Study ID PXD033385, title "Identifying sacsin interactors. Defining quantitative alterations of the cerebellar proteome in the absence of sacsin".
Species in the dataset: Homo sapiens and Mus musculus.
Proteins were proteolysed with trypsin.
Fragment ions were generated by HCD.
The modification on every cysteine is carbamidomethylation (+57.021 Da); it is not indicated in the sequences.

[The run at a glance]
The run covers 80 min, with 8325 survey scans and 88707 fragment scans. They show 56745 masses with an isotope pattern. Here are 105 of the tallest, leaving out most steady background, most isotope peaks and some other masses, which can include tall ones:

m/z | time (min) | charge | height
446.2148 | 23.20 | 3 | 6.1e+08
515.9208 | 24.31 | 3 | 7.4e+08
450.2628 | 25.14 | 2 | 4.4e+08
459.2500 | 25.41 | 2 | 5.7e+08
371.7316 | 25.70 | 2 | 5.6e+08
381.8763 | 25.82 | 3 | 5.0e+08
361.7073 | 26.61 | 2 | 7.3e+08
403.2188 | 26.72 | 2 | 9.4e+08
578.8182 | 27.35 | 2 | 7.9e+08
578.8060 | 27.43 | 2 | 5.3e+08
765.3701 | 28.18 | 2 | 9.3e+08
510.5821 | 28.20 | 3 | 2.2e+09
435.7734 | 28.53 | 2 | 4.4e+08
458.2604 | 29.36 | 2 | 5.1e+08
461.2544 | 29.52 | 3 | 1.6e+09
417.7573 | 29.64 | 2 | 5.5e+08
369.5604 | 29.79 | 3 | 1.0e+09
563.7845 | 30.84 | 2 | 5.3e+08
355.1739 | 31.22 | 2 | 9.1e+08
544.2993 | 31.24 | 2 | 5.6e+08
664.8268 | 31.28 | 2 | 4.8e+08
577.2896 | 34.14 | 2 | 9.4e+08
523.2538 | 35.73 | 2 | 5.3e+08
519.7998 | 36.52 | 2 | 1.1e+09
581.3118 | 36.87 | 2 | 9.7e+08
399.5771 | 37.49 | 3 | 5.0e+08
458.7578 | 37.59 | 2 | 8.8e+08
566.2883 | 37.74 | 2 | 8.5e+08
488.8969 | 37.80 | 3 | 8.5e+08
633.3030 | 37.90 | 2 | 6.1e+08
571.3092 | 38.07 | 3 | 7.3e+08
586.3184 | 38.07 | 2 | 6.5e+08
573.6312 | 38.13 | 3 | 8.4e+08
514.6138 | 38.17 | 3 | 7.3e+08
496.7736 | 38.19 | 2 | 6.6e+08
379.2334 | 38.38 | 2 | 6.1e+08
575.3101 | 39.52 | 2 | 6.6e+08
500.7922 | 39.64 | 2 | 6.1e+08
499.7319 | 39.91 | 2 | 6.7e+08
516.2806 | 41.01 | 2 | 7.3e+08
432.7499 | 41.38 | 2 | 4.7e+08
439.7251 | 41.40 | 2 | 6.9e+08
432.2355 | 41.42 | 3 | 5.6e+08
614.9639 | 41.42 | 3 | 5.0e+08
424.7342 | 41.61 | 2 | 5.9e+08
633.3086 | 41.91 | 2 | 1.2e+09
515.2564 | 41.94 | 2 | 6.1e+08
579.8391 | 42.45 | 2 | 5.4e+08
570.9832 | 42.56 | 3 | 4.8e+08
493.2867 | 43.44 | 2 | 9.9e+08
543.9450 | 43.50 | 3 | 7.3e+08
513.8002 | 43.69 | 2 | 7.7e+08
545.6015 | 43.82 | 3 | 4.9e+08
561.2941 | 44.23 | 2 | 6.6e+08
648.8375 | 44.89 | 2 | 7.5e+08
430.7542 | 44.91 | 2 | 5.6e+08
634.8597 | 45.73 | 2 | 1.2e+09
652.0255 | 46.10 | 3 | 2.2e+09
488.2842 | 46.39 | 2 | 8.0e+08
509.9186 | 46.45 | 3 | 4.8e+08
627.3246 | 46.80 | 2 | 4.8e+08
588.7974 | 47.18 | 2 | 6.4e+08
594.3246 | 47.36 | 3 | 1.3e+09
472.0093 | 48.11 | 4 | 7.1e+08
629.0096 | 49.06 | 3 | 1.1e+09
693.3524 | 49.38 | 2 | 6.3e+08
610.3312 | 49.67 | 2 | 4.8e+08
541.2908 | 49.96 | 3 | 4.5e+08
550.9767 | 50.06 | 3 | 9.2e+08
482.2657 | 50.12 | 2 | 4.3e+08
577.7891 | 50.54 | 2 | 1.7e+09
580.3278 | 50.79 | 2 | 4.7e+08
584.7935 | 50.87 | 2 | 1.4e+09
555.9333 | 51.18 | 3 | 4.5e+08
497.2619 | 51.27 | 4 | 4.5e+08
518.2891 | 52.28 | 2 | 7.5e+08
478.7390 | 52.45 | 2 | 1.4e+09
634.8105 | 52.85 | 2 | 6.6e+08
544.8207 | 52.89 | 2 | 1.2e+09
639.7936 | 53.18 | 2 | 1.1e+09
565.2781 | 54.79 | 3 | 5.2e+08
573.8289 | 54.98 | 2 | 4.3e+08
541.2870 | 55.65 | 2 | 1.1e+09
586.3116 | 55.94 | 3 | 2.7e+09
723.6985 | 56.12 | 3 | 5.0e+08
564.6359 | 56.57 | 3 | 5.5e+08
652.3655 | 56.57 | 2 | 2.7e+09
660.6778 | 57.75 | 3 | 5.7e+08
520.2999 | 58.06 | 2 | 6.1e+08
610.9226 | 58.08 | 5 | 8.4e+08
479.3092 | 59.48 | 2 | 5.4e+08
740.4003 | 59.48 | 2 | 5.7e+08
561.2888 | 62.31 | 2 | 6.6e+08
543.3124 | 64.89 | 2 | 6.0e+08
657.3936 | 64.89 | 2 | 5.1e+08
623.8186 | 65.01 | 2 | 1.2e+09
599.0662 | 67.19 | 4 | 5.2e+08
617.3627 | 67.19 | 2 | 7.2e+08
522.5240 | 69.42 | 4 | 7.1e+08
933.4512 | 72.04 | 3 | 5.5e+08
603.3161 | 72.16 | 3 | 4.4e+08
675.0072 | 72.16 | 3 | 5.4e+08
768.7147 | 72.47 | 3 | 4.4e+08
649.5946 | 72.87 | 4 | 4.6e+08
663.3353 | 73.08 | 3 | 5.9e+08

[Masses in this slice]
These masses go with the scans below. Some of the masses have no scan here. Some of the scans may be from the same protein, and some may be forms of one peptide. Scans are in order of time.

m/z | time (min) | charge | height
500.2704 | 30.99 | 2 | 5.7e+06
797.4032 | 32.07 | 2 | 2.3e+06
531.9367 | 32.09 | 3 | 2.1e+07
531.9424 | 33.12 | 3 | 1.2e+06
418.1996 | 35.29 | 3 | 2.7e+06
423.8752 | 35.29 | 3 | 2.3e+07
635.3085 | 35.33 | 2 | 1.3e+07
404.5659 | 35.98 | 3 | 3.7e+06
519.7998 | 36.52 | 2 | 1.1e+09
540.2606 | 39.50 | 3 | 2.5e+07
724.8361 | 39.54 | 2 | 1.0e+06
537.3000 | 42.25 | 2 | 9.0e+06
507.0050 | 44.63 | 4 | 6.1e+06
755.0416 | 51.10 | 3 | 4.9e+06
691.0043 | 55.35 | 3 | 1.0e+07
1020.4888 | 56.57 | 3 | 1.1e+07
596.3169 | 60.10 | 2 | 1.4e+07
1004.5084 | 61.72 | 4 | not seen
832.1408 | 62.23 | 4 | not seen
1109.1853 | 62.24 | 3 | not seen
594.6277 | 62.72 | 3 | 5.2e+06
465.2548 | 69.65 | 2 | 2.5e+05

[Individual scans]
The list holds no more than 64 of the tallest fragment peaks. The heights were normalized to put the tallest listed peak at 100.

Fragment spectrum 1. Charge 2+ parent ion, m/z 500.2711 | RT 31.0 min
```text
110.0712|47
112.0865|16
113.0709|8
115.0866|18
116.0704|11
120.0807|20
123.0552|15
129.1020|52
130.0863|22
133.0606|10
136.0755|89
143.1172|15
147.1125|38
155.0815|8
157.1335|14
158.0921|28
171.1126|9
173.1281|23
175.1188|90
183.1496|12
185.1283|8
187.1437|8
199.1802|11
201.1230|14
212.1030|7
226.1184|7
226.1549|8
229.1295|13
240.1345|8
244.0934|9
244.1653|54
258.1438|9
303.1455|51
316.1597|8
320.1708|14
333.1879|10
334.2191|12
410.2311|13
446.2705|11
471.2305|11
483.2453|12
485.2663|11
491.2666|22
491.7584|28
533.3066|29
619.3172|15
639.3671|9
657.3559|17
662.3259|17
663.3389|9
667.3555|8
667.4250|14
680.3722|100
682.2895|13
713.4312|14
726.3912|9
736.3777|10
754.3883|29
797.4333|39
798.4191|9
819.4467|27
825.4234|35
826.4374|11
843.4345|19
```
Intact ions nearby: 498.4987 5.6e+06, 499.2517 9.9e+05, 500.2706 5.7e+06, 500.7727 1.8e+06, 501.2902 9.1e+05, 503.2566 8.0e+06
Annotated peaks:
y1 175.1188
y3 333.1879
y4 446.2705
y5 533.3066
y6 680.3722
b2 320.1708
b5 667.3555
b6 754.3883
b7 825.4234
y1-NH3 158.0921
y2-NH3 229.1295
y3-NH3 316.1597
y6-NH3 663.3389
y7-NH3 819.4467
y7-NH3^2 410.2311
b2-NH3 303.1455
b6-H2O 736.3777
a6 726.3912
a7 797.4333
p-H2O^2 491.2666
p-NH3^2 491.7584
int SL-CO 173.1281
int SL 201.1230
imm R-NH3 112.0865
imm F 120.0807
imm Y 136.0755
Suggested sequence: YRFSLSAR - 0.99
Protein: Neurofascin (Nfasc, Q810U3)

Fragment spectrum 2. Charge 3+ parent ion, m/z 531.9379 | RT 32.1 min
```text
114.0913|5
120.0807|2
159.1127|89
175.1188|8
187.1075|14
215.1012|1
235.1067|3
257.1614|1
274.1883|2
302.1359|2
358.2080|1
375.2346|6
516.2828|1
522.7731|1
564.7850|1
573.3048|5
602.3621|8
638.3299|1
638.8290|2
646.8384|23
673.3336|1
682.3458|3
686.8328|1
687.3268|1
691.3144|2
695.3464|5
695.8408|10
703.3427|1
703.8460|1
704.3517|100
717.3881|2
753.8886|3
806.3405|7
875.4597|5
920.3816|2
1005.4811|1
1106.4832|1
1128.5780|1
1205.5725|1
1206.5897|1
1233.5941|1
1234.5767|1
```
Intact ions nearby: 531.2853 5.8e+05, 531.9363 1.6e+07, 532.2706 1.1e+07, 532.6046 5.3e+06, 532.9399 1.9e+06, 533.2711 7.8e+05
Annotated peaks:
y1 175.1188
y2 274.1883
y3 375.2346
y5 602.3621
y6 717.3881
y8 875.4597
y9^2 516.2828
y10^2 573.3048
y11^2 646.8384
y12^2 704.3517
y13^2 753.8886
b2 187.1075
b3 302.1359
b10 1106.4832
y2-NH3 257.1614
y3-NH3 358.2080
y10-NH3 1128.5780
y11-NH3^2 638.3299
y12-H2O^2 695.3464
y12-NH3^2 695.8408
a2 159.1127
int VD 215.1012
imm F 120.0807
y11-NH3^2 13C 638.8290
Suggested sequence: SVDFNRGTDNITVR - 0.99
Protein: Limbic system-associated membrane protein (Lsamp, Q8BLK3)

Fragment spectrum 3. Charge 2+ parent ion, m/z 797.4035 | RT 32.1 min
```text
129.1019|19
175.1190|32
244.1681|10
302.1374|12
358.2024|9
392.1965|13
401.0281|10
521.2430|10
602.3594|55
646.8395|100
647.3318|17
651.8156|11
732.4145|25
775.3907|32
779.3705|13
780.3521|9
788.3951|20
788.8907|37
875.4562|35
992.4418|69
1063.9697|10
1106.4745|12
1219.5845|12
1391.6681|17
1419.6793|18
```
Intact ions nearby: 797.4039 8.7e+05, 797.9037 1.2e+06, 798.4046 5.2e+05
The same neutral mass as scan 2, at another charge and at about the same time. The peaks in common include that scan's b3, b10, y1, y5, y8 and y11^2.
Annotated peaks:
y1 175.1190
y5 602.3594
y8 875.4562
y11^2 646.8395
b3 302.1374
b9 992.4418
b10 1106.4745
b11 1219.5845
b13 1419.6793
y3-NH3 358.2024
b12-H2O^2 651.8156
p-H2O^2 788.3951
p-NH3^2 788.8907
Suggested sequence: SVDFNRGTDNITVR - 0.90
Protein: Limbic system-associated membrane protein (Lsamp, Q8BLK3)

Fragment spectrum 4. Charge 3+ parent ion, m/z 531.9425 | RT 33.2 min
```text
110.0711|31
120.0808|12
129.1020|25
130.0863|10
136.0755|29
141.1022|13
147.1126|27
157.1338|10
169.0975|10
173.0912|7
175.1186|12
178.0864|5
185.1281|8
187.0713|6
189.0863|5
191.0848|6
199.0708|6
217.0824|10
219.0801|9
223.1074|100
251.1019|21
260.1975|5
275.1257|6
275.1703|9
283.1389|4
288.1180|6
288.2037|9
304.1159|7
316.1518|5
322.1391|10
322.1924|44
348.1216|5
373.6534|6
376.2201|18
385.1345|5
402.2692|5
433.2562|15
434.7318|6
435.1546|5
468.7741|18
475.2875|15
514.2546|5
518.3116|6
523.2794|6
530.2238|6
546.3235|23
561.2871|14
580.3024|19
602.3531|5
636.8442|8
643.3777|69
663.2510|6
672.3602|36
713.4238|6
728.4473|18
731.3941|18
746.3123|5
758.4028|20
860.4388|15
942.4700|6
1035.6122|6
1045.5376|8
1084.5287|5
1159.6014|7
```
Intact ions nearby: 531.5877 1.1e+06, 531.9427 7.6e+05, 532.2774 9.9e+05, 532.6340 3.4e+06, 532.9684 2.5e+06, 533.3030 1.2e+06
Annotated peaks:
y1 147.1126
y2 260.1975
y4 402.2692
y6 602.3531
y7 731.3941
y8 860.4388
y10 1045.5376
y10^2 523.2794
y11 1159.6014
y11^2 580.3024
y12^2 636.8442
y13^2 672.3602
b2 251.1019
b3 322.1391
y1-H2O 129.1020
y1-NH3 130.0863
a2 223.1074
imm Y 136.0755
Suggested sequence: SYALNGKEEAEAALK - 0.99
Protein: Regulator of microtubule dynamics protein 3 (Rmdn3, Q3UJU9)
Probably mixed in: MSESLDTADPAVTGAK [z=3] - b2 219.0801, y3 275.1703, b3 348.1216, y4 376.2201, b4 435.1546, y5 475.2875, y6 546.3235, y7 643.3777, y8 758.4028

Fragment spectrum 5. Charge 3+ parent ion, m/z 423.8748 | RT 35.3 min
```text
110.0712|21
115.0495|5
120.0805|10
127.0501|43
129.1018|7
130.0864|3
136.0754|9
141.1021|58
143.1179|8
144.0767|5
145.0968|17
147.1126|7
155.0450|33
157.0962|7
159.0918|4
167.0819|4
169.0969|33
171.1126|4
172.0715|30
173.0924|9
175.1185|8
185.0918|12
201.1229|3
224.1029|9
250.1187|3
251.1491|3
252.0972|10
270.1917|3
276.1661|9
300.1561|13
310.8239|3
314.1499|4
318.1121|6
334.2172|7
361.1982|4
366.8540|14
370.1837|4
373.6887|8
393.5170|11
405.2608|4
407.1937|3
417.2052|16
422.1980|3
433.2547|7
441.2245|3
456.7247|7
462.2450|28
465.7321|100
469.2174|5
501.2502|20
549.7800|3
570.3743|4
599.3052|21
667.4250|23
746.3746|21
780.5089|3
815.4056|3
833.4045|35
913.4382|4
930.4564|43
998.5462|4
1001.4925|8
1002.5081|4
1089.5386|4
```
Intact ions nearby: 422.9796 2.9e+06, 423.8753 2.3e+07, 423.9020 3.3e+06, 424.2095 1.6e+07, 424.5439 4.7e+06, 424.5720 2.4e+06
Annotated peaks:
y1 175.1185
y2 276.1661
y3 462.2450
y4 599.3052
y4^2 300.1561
y5 746.3746
y5^2 373.6887
y6 833.4045
y6^2 417.2052
y7 930.4564
y7^2 465.7321
y8 1001.4925
y8^2 501.2502
y9^2 549.7800
y9^3 366.8540
b2 172.0715
y7-NH3 913.4382
y7-H2O^2 456.7247
b2-NH3 155.0450
b3-NH3 252.0972
a2 144.0767
int PA-CO 141.1021
int PS-CO 157.0962
int PS-H2O 167.0819
int PA 169.0969
int PS 185.0918
int PSFH 469.2174
imm H 110.0712
imm F 120.0805
imm W 159.0918
Suggested sequence: GNPAPSFHWTR - 0.99
Protein: Neurofascin (Nfasc, Q810U3)

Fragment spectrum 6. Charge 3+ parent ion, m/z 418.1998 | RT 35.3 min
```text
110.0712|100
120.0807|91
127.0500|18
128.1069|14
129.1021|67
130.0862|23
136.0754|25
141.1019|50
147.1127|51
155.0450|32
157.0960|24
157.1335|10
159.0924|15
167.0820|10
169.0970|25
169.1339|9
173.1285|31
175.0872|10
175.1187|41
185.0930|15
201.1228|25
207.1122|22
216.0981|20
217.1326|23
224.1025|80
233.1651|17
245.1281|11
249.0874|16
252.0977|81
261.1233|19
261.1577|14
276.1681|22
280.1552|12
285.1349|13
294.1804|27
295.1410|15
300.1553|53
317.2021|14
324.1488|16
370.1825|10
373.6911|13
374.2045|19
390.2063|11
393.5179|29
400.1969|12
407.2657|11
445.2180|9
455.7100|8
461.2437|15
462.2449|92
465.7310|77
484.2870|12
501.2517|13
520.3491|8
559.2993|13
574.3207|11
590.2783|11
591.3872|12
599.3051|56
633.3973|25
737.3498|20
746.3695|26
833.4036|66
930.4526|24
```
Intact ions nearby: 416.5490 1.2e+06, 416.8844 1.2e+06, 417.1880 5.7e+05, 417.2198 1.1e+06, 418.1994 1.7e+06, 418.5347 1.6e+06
Relative to scan 5, the neutral mass is about 17.03 Da lighter. The peaks in common include that scan's y4, y4^2, y5, y5^2, y6, y7, y7^2 and y8^2. Moved by the same mass: scan 5's b2 to 155.0450.
Annotated peaks:
y1 175.1187
y2 276.1681
y3 462.2449
y4 599.3051
y4^2 300.1553
y5 746.3695
y5^2 373.6911
y6 833.4036
y7 930.4526
y7^2 465.7310
y8^2 501.2517
b2 155.0450
b3 252.0977
y3-NH3 445.2180
a2 127.0500
a3 224.1025
int PA-CO 141.1019
int PS-CO 157.0960
int PS-H2O 167.0820
int PA 169.0970
int PS 185.0930
int FH 285.1349
imm H 110.0712
imm F 120.0807
imm W 159.0924
Suggested sequence: GN[Ammonia-loss]PAPSFHWTR - 0.75
Protein: Neurofascin (Nfasc, Q810U3), if the peptide is right

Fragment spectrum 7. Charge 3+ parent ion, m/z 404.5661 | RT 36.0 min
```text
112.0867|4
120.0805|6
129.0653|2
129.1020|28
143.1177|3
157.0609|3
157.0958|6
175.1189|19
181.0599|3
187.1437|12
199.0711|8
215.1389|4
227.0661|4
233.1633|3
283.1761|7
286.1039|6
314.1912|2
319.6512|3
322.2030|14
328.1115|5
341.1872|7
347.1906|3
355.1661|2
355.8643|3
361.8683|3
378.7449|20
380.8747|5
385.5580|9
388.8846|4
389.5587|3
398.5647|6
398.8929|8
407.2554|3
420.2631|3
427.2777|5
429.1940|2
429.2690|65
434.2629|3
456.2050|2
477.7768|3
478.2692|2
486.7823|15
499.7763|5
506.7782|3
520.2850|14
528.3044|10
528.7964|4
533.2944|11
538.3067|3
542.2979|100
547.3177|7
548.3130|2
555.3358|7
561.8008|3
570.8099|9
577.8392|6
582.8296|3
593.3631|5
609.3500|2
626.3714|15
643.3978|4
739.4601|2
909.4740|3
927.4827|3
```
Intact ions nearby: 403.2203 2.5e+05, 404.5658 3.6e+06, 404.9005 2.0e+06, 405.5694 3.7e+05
Annotated peaks:
y1 175.1189
y5 643.3978
y5^2 322.2030
y6^2 378.7449
y7^2 429.2690
y8^2 486.7823
y9^2 528.3044
y10^2 577.8392
y10^3 385.5580
b2 157.0958
b4 355.1661
b5 456.2050
y2-NH3 314.1912
y3-NH3 427.2777
y4-NH3 555.3358
y5-NH3 626.3714
y6-NH3 739.4601
y7-H2O^2 420.2631
y8-H2O^2 477.7768
y8-NH3^2 478.2692
a2 129.1020
p-H2O^3 398.5647
p-NH3^3 398.8929
int T[Dehydrated]D-H2O 181.0599
int TL-CO 187.1437
int T[Dehydrated]D 199.0711
int TL 215.1389
imm R-NH3 112.0867
Suggested sequence: GVT[Dehydrated]DTLAQIRR - 0.80 / GVTD[Dehydrated]TLAQIRR - 0.05
Protein: SRC kinase signaling inhibitor 1 (Srcin1, Q9QWI6)

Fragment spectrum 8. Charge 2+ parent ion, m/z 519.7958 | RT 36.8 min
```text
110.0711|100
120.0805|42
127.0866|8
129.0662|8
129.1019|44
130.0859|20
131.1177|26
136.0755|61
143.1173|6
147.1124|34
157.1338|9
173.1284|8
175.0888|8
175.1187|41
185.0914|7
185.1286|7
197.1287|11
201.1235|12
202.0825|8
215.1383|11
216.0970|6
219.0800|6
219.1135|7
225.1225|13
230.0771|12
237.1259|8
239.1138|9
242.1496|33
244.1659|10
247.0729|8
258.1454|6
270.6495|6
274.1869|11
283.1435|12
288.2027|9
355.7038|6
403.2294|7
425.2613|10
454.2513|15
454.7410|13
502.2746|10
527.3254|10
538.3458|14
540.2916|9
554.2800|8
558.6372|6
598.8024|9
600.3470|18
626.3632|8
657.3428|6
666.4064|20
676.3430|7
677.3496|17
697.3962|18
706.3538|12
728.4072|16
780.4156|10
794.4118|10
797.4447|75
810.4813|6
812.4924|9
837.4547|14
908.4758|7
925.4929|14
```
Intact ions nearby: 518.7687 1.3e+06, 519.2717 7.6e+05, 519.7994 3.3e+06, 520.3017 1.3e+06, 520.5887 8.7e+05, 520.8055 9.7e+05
Annotated peaks:
y1 175.1187
y2 288.2027
y3 425.2613
y4 538.3458
y5 666.4064
y6 797.4447
b2 242.1496
y6-NH3 780.4156
y7-NH3 908.4758
y7-NH3^2 454.7410
b2-NH3 225.1225
imm H 110.0711
Suggested sequence: LQMQLHLR - 0.99
Protein: SRC kinase signaling inhibitor 1 (Srcin1, Q9QWI6)

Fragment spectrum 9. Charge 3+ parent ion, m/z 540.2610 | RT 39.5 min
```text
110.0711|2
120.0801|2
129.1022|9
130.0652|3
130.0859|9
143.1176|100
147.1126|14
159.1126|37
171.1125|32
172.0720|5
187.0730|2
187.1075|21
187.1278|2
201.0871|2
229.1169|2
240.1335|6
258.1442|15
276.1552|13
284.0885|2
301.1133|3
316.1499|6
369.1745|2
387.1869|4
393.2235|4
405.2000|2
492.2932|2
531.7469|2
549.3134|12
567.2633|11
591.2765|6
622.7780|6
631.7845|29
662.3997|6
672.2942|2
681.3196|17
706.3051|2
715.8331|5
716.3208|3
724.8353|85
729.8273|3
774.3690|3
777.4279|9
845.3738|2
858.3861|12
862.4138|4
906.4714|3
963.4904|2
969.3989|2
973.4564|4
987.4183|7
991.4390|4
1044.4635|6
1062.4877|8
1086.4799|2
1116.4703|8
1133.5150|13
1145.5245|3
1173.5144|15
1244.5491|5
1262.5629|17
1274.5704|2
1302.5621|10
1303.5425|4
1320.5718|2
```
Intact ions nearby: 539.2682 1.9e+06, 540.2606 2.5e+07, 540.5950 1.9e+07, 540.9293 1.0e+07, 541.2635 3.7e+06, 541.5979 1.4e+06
Annotated peaks:
y1 147.1126
y2 276.1552
y3 405.2000
y4 591.2765
y5 706.3051
y7 991.4390
y8 1062.4877
y8^2 531.7469
y9 1133.5150
y9^2 567.2633
y10 1262.5629
y10^2 631.7845
y11^2 681.3196
y12^2 724.8353
y13^2 774.3690
b2 171.1125
b3 258.1442
y1-H2O 129.1022
y1-NH3 130.0859
y3-H2O 387.1869
y6-NH3 845.3738
y8-H2O 1044.4635
y10-H2O 1244.5491
y10-H2O^2 622.7780
y12-H2O^2 715.8331
y12-NH3^2 716.3208
b3-H2O 240.1335
a2 143.1176
int VS-CO 159.1126
int VS 187.1075
int EA 201.0871
int VE 229.1169
int SVE 316.1499
Suggested sequence: AVSVEAAERDWEEK - 0.99
Protein: SRC kinase signaling inhibitor 1 (Srcin1, Q9QWI6)
Probably mixed in: NGEDLGVAFR [z=2] - b2 172.0720, b3 301.1133, y3 393.2235, y4 492.2932, y5 549.3134, y6 662.3997, y7 777.4279, y8 906.4714, y9 963.4904

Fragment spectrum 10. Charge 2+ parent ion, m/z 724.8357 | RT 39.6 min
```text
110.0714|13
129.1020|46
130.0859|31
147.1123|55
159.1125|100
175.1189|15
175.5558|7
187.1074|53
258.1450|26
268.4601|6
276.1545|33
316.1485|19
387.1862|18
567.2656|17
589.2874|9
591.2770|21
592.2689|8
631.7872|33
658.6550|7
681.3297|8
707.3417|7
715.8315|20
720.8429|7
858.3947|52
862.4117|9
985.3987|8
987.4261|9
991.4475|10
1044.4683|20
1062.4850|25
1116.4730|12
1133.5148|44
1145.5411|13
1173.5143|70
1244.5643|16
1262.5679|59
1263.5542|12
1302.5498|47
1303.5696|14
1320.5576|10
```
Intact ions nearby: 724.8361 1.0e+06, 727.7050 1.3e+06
Relative to scan 9, this peptide measures about 170.10 Da lighter. Recurring here: scan 9's y4, y7, y8, y9, y9^2, y10, y10^2 and y11^2.
Annotated peaks:
y1 147.1123
y2 276.1545
y4 591.2770
y6 862.4117
y7 991.4475
y8 1062.4850
y9 1133.5148
y9^2 567.2656
y10 1262.5679
y10^2 631.7872
y11^2 681.3297
b2 187.1074
b3 316.1485
b4 387.1862
b8 858.3947
b9 1044.4683
b10 1173.5143
b11 1302.5498
y1-H2O 129.1020
y1-NH3 130.0859
y2-H2O 258.1450
y10-H2O 1244.5643
a2 159.1125
p-H2O^2 715.8315
Suggested sequence: SVEAAERDWEEK - 0.99
Protein: SRC kinase signaling inhibitor 1 (Srcin1, Q9QWI6)

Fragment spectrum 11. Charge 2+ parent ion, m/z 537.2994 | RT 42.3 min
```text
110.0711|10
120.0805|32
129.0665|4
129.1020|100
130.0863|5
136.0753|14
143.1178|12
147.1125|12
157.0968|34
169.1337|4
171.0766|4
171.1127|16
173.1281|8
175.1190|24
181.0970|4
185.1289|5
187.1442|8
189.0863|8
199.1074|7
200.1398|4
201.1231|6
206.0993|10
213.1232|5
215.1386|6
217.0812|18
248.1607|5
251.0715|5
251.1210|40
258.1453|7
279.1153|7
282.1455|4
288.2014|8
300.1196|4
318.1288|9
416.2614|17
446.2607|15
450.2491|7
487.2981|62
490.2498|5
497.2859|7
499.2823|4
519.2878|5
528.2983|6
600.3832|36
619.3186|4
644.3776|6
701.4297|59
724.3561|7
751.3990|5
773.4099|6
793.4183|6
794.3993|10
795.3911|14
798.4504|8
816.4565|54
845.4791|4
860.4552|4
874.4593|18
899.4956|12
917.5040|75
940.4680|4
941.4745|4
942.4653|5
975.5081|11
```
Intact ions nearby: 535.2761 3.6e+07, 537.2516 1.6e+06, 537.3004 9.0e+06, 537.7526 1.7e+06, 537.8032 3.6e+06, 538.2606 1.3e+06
Annotated peaks:
y1 175.1190
y2 288.2014
y3 416.2614
y4 487.2981
y5 600.3832
y6 701.4297
y7 816.4565
y8 917.5040
b2 157.0968
b3 258.1453
y7-H2O 798.4504
y8-H2O^2 450.2491
a2 129.1020
p-H2O^2 528.2983
int VT-CO 173.1281
int LA 185.1289
int TL-CO 187.1442
int TD-CO 189.0863
int VT 201.1231
int TL 215.1386
int TD 217.0812
int TDT-H2O 300.1196
int TDT 318.1288
Suggested sequence: GVTDTLAQIR - 0.99
Protein: SRC kinase signaling inhibitor 1 (Srcin1, Q9QWI6)

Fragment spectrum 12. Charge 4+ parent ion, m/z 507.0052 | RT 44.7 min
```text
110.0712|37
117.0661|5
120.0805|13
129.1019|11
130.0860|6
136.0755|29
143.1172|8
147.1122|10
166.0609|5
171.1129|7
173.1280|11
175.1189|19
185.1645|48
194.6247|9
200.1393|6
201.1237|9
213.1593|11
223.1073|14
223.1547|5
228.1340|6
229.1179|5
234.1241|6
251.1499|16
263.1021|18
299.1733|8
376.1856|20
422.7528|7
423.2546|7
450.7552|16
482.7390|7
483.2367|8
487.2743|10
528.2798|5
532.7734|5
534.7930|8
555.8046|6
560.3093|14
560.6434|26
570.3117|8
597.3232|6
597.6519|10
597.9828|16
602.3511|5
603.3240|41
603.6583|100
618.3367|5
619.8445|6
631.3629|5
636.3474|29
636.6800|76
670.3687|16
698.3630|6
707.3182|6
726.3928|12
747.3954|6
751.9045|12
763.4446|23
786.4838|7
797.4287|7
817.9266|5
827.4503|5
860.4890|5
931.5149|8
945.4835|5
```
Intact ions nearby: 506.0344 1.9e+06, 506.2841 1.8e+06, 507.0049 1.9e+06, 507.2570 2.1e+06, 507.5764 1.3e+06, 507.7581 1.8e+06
Annotated peaks:
y1 147.1122
y6 747.3954
y7 860.4890
y8 931.5149
y9^2 534.7930
y10^2 570.3117
y11^2 619.8445
y12^2 670.3687
y13^2 751.9045
y1-H2O 129.1019
y1-NH3 130.0860
a2 117.0661
imm H 110.0712
imm Y 136.0755
Suggested sequence: GSQSYYTVAHAISERVEK - 0.99
Protein: SWI/SNF-related matrix-associated actin-dependent regulator of chromatin subfamily A member 2 (Smarca2, Q6DIC0)

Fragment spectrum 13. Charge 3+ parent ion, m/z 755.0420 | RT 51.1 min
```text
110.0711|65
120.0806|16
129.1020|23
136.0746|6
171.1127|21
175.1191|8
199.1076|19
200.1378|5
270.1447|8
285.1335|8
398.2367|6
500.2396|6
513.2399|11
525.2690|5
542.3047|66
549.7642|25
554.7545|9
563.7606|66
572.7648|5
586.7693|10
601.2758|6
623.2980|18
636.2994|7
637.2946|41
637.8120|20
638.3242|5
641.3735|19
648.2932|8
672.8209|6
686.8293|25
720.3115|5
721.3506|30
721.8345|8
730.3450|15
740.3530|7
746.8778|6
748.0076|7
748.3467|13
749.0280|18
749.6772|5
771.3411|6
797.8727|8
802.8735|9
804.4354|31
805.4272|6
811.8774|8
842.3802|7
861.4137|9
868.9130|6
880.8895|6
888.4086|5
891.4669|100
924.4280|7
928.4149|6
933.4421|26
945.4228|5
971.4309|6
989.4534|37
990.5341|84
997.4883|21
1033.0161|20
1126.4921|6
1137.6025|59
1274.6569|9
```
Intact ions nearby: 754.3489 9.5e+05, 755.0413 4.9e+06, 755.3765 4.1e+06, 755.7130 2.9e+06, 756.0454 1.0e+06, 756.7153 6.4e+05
Annotated peaks:
y1 175.1191
y5 542.3047
y6 641.3735
y7 804.4354
y8 891.4669
y9 990.5341
y10 1137.6025
y11 1274.6569
y13^2 746.8778
y15^2 868.9130
y16^2 933.4421
y17^2 997.4883
y18^2 1033.0161
b2 199.1076
b3 270.1447
b4 398.2367
b7 771.3411
b8 842.3802
b9 989.4534
b10^2 563.7606
b11^2 637.2946
b12^2 686.8293
b13^2 730.3450
b14^2 811.8774
b15^2 861.4137
y16-H2O^2 924.4280
b10-H2O^2 554.7545
b13-NH3^2 721.8345
b14-H2O^2 802.8735
a2 171.1127
p-H2O^3 749.0280
int AK 200.1378
int FH 285.1335
imm H 110.0711
imm F 120.0806
imm Y 136.0746
Suggested sequence: TPAKEEDAFHFVSYVPVNGR - 0.99
Protein: Ubiquitin carboxyl-terminal hydrolase isozyme L5 (Uchl5, Q9WUP7)

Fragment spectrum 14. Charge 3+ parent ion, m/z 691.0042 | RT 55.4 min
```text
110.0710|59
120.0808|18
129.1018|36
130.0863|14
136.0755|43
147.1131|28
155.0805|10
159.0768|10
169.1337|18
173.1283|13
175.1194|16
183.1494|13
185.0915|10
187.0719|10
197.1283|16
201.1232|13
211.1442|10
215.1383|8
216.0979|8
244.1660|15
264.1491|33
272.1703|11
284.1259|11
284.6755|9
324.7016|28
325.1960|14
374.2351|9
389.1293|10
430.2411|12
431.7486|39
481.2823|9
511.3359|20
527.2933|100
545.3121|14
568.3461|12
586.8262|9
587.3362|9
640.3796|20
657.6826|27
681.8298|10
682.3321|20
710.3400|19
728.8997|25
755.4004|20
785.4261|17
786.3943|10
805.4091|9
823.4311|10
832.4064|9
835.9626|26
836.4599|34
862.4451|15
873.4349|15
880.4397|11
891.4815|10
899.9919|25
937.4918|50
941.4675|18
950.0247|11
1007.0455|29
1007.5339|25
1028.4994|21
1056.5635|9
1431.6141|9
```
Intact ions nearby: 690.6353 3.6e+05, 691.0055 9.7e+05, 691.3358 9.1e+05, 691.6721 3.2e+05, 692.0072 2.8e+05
Annotated peaks:
y1 175.1194
y2 272.1703
y4 430.2411
y5 527.2933
y5^2 264.1491
y6 640.3796
y7 755.4004
y9 941.4675
y10 1028.4994
b2 155.0805
b3 284.1259
b7 710.3400
b8 823.4311
b9 880.4397
b14 1431.6141
y3-H2O 325.1960
b8-H2O 805.4091
b9-H2O 862.4451
int SGED 389.1293
imm Y 136.0755
Suggested sequence: GPEPDTIIGYSGEDLPSAPR - 0.99
Protein: Neurofascin (Nfasc, Q810U3)

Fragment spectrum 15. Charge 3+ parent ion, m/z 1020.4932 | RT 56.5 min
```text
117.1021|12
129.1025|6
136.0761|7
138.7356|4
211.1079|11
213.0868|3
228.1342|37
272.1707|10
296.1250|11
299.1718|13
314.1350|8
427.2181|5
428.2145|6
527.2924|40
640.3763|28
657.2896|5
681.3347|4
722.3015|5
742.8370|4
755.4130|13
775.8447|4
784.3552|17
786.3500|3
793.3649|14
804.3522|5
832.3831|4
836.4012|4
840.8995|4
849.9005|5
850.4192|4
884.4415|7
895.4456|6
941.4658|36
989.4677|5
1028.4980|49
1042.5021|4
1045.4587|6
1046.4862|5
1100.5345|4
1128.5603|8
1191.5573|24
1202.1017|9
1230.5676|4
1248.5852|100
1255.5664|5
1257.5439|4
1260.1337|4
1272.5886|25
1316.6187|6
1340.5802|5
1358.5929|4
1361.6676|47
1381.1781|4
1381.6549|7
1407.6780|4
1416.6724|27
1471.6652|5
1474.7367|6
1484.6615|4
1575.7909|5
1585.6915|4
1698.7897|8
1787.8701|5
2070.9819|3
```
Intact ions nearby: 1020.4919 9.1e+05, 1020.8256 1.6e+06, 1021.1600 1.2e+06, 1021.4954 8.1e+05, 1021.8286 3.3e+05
Compared with scan 14, the neutral mass is about 988.47 Da heavier. Shared peaks include that scan's y2, y5, y6, y7, y9 and y10. Shifted by that mass: scan 14's b3 to 1272.5886 (b12 here), b7 to 1698.7897 (b16 here).
Annotated peaks:
y2 272.1707
y5 527.2924
y6 640.3763
y7 755.4130
y8 884.4415
y9 941.4658
y10 1028.4980
y11 1191.5573
y12 1248.5852
y13 1361.6676
y13^2 681.3347
y14 1474.7367
y15 1575.7909
y17 1787.8701
y20 2070.9819
y22^2 1128.5603
y23^2 1202.1017
y25^2 1316.6187
y27^2 1416.6724
b2 228.1342
b3 299.1718
b4 428.2145
b6 657.2896
b7 804.3522
b9 989.4677
b10 1046.4862
b12 1272.5886
b14 1484.6615
b14^2 742.8370
b15 1585.6915
b15^2 793.3649
b16 1698.7897
b16^2 849.9005
y12-H2O 1230.5676
y27-H2O^2 1407.6780
y28-H2O^2 1471.6652
b2-NH3 211.1079
b7-H2O 786.3500
b12-NH3 1255.5664
b15-H2O^2 784.3552
b16-H2O^2 840.8995
int PD 213.0868
int PDT-H2O 296.1250
int PDT 314.1350
int PDTI 427.2181
imm Y 136.0761
Suggested sequence: VQAENDFGKGPEPDTIIGYSGEDLPSAPR - 0.99
Protein: Neurofascin (Nfasc, Q810U3)

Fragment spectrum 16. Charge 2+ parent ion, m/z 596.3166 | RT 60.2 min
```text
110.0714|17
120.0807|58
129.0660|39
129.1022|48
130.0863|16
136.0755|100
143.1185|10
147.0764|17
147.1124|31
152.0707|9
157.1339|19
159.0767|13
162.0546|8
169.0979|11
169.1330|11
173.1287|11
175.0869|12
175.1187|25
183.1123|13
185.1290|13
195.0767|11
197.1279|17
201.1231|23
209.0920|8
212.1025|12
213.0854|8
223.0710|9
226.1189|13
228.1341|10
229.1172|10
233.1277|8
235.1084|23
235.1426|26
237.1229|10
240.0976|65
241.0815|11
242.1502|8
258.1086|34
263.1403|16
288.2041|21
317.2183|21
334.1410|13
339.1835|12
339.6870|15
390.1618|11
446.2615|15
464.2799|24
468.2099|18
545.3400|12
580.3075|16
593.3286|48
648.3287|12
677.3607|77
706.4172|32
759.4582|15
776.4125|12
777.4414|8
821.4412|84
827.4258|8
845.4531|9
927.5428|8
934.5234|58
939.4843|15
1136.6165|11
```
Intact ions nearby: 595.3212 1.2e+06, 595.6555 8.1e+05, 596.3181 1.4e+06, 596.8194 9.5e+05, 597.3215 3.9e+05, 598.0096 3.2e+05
Annotated peaks:
y1 147.1124
y3 317.2183
y4 446.2615
y5 593.3286
y6 706.4172
y7 821.4412
y8 934.5234
b2 258.1086
y1-H2O 129.1022
y1-NH3 130.0863
b2-H2O 240.0976
b2-NH3 241.0815
b4-H2O 468.2099
int FEG 334.1410
imm F 120.0807
Suggested sequence: EQIDIFEGIK - 0.99
Protein: Succinate--CoA ligase [GDP-forming] subunit beta, mitochondrial (Suclg2, Q9Z2I8)

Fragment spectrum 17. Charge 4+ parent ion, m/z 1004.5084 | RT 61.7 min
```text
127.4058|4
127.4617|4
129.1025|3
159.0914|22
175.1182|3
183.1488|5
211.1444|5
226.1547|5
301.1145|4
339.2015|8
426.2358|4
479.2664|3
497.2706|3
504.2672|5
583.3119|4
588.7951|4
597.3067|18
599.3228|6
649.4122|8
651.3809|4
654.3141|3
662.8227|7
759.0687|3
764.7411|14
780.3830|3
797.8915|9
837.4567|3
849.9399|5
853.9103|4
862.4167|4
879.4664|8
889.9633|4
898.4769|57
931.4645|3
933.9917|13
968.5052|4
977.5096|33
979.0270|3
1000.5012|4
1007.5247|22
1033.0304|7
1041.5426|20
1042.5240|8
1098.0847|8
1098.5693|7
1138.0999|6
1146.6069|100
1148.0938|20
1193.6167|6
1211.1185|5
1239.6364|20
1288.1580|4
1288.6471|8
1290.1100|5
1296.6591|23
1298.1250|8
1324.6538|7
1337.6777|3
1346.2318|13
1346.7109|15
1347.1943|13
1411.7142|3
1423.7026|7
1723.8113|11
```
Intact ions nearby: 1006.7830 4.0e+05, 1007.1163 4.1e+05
Annotated peaks:
y1 175.1182
y5 649.4122
y11^3 426.2358
y15^2 849.9399
y16^2 898.4769
y16^3 599.3228
y17^2 933.9917
y18^2 977.5096
y19^2 1041.5426
y20^2 1098.0847
y21^2 1146.6069
y21^3 764.7411
y22^2 1211.1185
y23^2 1239.6364
y24^2 1296.6591
y26^2 1411.7142
b9 879.4664
b10 1007.5247
b10^2 504.2672
b11 1193.6167
b11^2 597.3067
b12 1324.6538
b12^2 662.8227
b13 1423.7026
b15^2 797.8915
b16 1723.8113
b16^2 862.4167
y16-NH3^2 889.9633
y18-H2O^2 968.5052
y19-NH3^2 1033.0304
y21-NH3^2 1138.0999
y24-NH3^2 1288.1580
y25-NH3^2 1337.6777
b11-NH3^2 588.7951
b12-NH3^2 654.3141
b16-NH3^2 853.9103
int PL-CO 183.1488
int PL 211.1444
int PK 226.1547
int NGE 301.1145
int PLQ 339.2015
int PLQSA 497.2706
int PKPTVQ 651.3809
imm W 159.0914
Suggested sequence: ANGNPKPTVQWMVNGEPLQSAPPNPNREVAGDTIIFR - 0.90
Protein: Neurofascin (Nfasc, Q810U3)

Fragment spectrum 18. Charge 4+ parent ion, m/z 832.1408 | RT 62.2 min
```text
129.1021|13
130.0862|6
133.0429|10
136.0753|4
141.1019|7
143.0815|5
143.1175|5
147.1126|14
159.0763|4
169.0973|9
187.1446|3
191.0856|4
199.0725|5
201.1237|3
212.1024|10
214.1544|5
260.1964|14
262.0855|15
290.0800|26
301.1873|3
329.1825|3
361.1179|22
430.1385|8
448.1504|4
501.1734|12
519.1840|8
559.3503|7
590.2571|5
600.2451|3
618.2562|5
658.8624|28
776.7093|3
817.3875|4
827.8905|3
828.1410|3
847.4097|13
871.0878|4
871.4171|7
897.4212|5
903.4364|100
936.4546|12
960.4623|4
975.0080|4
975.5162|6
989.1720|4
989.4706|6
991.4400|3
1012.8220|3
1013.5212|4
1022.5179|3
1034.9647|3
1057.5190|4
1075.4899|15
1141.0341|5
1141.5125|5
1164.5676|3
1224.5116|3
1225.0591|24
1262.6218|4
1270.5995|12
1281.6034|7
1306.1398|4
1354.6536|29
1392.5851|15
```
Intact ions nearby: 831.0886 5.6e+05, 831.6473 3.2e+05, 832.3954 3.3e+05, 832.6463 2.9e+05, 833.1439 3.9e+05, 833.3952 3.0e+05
Annotated peaks:
y1 147.1126
y2 260.1964
y5 559.3503
y12^2 658.8624
y19^2 1164.5676
y19^3 776.7093
y21^2 1270.5995
y21^3 847.4097
y22^2 1306.1398
y22^3 871.0878
y23^2 1354.6536
y23^3 903.4364
y24^3 936.4546
y27^3 1012.8220
b2 290.0800
b3 361.1179
b4 448.1504
b5 519.1840
b6 618.2562
y1-H2O 129.1021
y1-NH3 130.0862
b4-H2O 430.1385
b5-H2O 501.1734
b6-H2O 600.2451
a1 133.0429
a2 262.0855
a6 590.2571
p-NH3^4 827.8905
int PA-CO 141.1019
int AS 159.0763
int PA 169.0973
int ASAV 329.1825
imm Y 136.0753
p-NH3^4 13C 828.1410
y22^3 13C 871.4171
Suggested sequence: CEASAVPAPDFEWYRDDTRINSAN[Deamidated]GLEIK - 0.75 / CEASAVPAPDFEWYRDDTRIN[Deamidated]SANGLEIK - 0.10
Protein: Limbic system-associated membrane protein (Lsamp, Q8BLK3)

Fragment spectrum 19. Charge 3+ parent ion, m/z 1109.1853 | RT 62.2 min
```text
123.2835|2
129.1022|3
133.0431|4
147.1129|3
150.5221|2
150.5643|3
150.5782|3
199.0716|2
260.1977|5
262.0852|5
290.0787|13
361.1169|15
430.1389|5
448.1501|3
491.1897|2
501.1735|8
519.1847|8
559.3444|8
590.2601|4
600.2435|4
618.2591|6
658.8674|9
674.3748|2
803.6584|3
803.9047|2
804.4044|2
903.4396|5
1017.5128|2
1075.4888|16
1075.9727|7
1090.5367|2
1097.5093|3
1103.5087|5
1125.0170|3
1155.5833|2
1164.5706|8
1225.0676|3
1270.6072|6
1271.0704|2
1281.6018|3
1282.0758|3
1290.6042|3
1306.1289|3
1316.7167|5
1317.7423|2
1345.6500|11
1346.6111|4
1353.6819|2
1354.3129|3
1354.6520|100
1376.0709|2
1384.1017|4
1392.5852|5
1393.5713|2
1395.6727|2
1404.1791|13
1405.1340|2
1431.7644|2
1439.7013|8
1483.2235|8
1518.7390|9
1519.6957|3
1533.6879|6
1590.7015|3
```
Annotated peaks:
y1 147.1129
y2 260.1977
y5 559.3444
y6 674.3748
y12 1316.7167
y12^2 658.8674
y13 1431.7644
y19^2 1164.5706
y21^2 1270.6072
y22^2 1306.1289
y23^2 1354.6520
y24^2 1404.1791
y25^2 1439.7013
y26^2 1483.2235
y27^2 1518.7390
b2 290.0787
b3 361.1169
b4 448.1501
b5 519.1847
b6 618.2591
b24^2 1384.1017
b27^2 1533.6879
y1-H2O 129.1022
y17-H2O^2 1017.5128
y23-H2O^2 1345.6500
y24-NH3^2 1395.6727
b4-H2O 430.1389
b5-H2O 501.1735
b6-H2O 600.2435
b22-H2O^2 1282.0758
a1 133.0431
a2 262.0852
a5 491.1897
a6 590.2601
p-NH3^3 1103.5087
Suggested sequence: CEASAVPAPDFEWYRDDTRINSAN[Deamidated]GLEIK - 0.98
Protein: Limbic system-associated membrane protein (Lsamp, Q8BLK3)

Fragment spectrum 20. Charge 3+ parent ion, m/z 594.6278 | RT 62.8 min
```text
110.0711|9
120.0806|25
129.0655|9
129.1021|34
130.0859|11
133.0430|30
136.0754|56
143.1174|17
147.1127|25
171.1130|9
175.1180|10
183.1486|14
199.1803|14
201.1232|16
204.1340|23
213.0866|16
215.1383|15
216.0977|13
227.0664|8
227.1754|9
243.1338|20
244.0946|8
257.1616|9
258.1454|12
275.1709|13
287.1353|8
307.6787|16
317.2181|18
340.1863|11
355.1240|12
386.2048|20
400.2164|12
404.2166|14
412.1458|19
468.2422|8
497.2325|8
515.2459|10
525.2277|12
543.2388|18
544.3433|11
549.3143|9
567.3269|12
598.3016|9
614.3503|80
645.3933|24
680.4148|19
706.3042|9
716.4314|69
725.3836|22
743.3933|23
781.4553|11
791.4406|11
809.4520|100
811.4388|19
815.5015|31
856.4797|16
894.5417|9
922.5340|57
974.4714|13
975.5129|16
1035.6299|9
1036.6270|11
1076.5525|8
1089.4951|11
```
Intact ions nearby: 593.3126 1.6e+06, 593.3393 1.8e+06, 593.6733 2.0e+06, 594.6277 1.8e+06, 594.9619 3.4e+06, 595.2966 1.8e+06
Annotated peaks:
y1 147.1127
y2 204.1340
y3 317.2181
y5 544.3433
y6 645.3933
y7 716.4314
y8 815.5015
b5 543.2388
b6 706.3042
y1-H2O 129.1021
y1-NH3 130.0859
b2-H2O 227.0664
b3-H2O 355.1240
b4-H2O 412.1458
b5-H2O 525.2277
a5 515.2459
int ATN 287.1353
int VATN 386.2048
int ATNI 400.2164
imm C(cam) 133.0430
imm Y 136.0754
Suggested sequence: EDQGIYTCVATNILGK - 0.99
Protein: Neurofascin (Nfasc, Q810U3)
Probably mixed in: EIRPALELLEPIEQK [z=3] - b2 243.1338, y2 275.1709, y3 404.2166, b5 567.3269, y5 614.3503, y6 743.3933, b7 809.4520, y7 856.4797, b8 922.5340

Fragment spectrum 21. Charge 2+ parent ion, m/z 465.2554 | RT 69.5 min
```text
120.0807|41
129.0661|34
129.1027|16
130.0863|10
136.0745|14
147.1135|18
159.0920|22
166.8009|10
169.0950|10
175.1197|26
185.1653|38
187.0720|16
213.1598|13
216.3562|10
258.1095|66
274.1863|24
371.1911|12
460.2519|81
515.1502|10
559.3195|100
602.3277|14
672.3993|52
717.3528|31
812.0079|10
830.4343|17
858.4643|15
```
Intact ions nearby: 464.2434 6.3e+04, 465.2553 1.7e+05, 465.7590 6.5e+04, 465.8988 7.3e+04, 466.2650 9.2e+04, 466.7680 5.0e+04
Annotated peaks:
y1 175.1197
y2 274.1863
y4 460.2519
y5 559.3195
y6 672.3993
y8 858.4643
b2 129.0661
b3 258.1095
b4 371.1911
int IV-CO 185.1653
int GE 187.0720
int IV 213.1598
Suggested sequence: AGEIVGEVR - 0.99
Protein: Regulator of microtubule dynamics protein 3 (Rmdn3, Q3UJU9)

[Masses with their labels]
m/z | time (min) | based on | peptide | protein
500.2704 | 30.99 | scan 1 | YRFSLSAR | Nfasc
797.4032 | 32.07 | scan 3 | SVDFNRGTDNITVR | Lsamp
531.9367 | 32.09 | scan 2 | SVDFNRGTDNITVR | Lsamp
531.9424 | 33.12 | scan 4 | SYALNGKEEAEAALK | Rmdn3
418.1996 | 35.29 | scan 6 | GN[Ammonia-loss]PAPSFHWTR (uncertain) | Nfasc, if the peptide is right
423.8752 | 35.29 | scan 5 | GNPAPSFHWTR | Nfasc
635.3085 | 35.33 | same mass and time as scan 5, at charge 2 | GNPAPSFHWTR | Nfasc
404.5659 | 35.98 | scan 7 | GVT[Dehydrated]DTLAQIRR (site uncertain) | Srcin1
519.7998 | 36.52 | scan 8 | LQMQLHLR | Srcin1
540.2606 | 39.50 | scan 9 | AVSVEAAERDWEEK | Srcin1
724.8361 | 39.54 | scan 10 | SVEAAERDWEEK | Srcin1
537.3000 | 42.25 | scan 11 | GVTDTLAQIR | Srcin1
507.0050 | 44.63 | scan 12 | GSQSYYTVAHAISERVEK | Smarca2
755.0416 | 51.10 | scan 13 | TPAKEEDAFHFVSYVPVNGR | Uchl5
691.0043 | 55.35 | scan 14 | GPEPDTIIGYSGEDLPSAPR | Nfasc
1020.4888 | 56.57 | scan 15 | VQAENDFGKGPEPDTIIGYSGEDLPSAPR | Nfasc
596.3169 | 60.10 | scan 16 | EQIDIFEGIK | Suclg2
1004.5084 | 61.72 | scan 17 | ANGNPKPTVQWMVNGEPLQSAPPNPNREVAGDTIIFR | Nfasc
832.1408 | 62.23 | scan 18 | CEASAVPAPDFEWYRDDTRINSAN[Deamidated]GLEIK (site uncertain) | Lsamp
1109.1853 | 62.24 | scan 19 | CEASAVPAPDFEWYRDDTRINSAN[Deamidated]GLEIK | Lsamp
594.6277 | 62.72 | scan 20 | EDQGIYTCVATNILGK | Nfasc
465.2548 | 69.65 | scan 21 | AGEIVGEVR | Rmdn3

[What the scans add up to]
- Scans 1, 5, 14, 15, 17 and 20: 6 peptides of Neurofascin (Nfasc, Q810U3). These scans cover residues 67-77, 360-396, 494-509, 801-829 and 896-903 of its 1240 residues. Scan 6 may belong here too.
- Scans 2, 3, 18 and 19: 2 peptides of Limbic system-associated membrane protein (Lsamp, Q8BLK3). These scans cover residues 31-44 and 239-267 of its 341 residues.
- Scans 4 and 21: 2 peptides of Regulator of microtubule dynamics protein 3 (Rmdn3, Q3UJU9). These scans cover residues 119-127 and 300-314 of its 470 residues.
- Scans 7, 8, 9, 10 and 11: 5 peptides of SRC kinase signaling inhibitor 1 (Srcin1, Q9QWI6). These scans cover residues 715-722, 884-894 and 972-985 of its 1250 residues.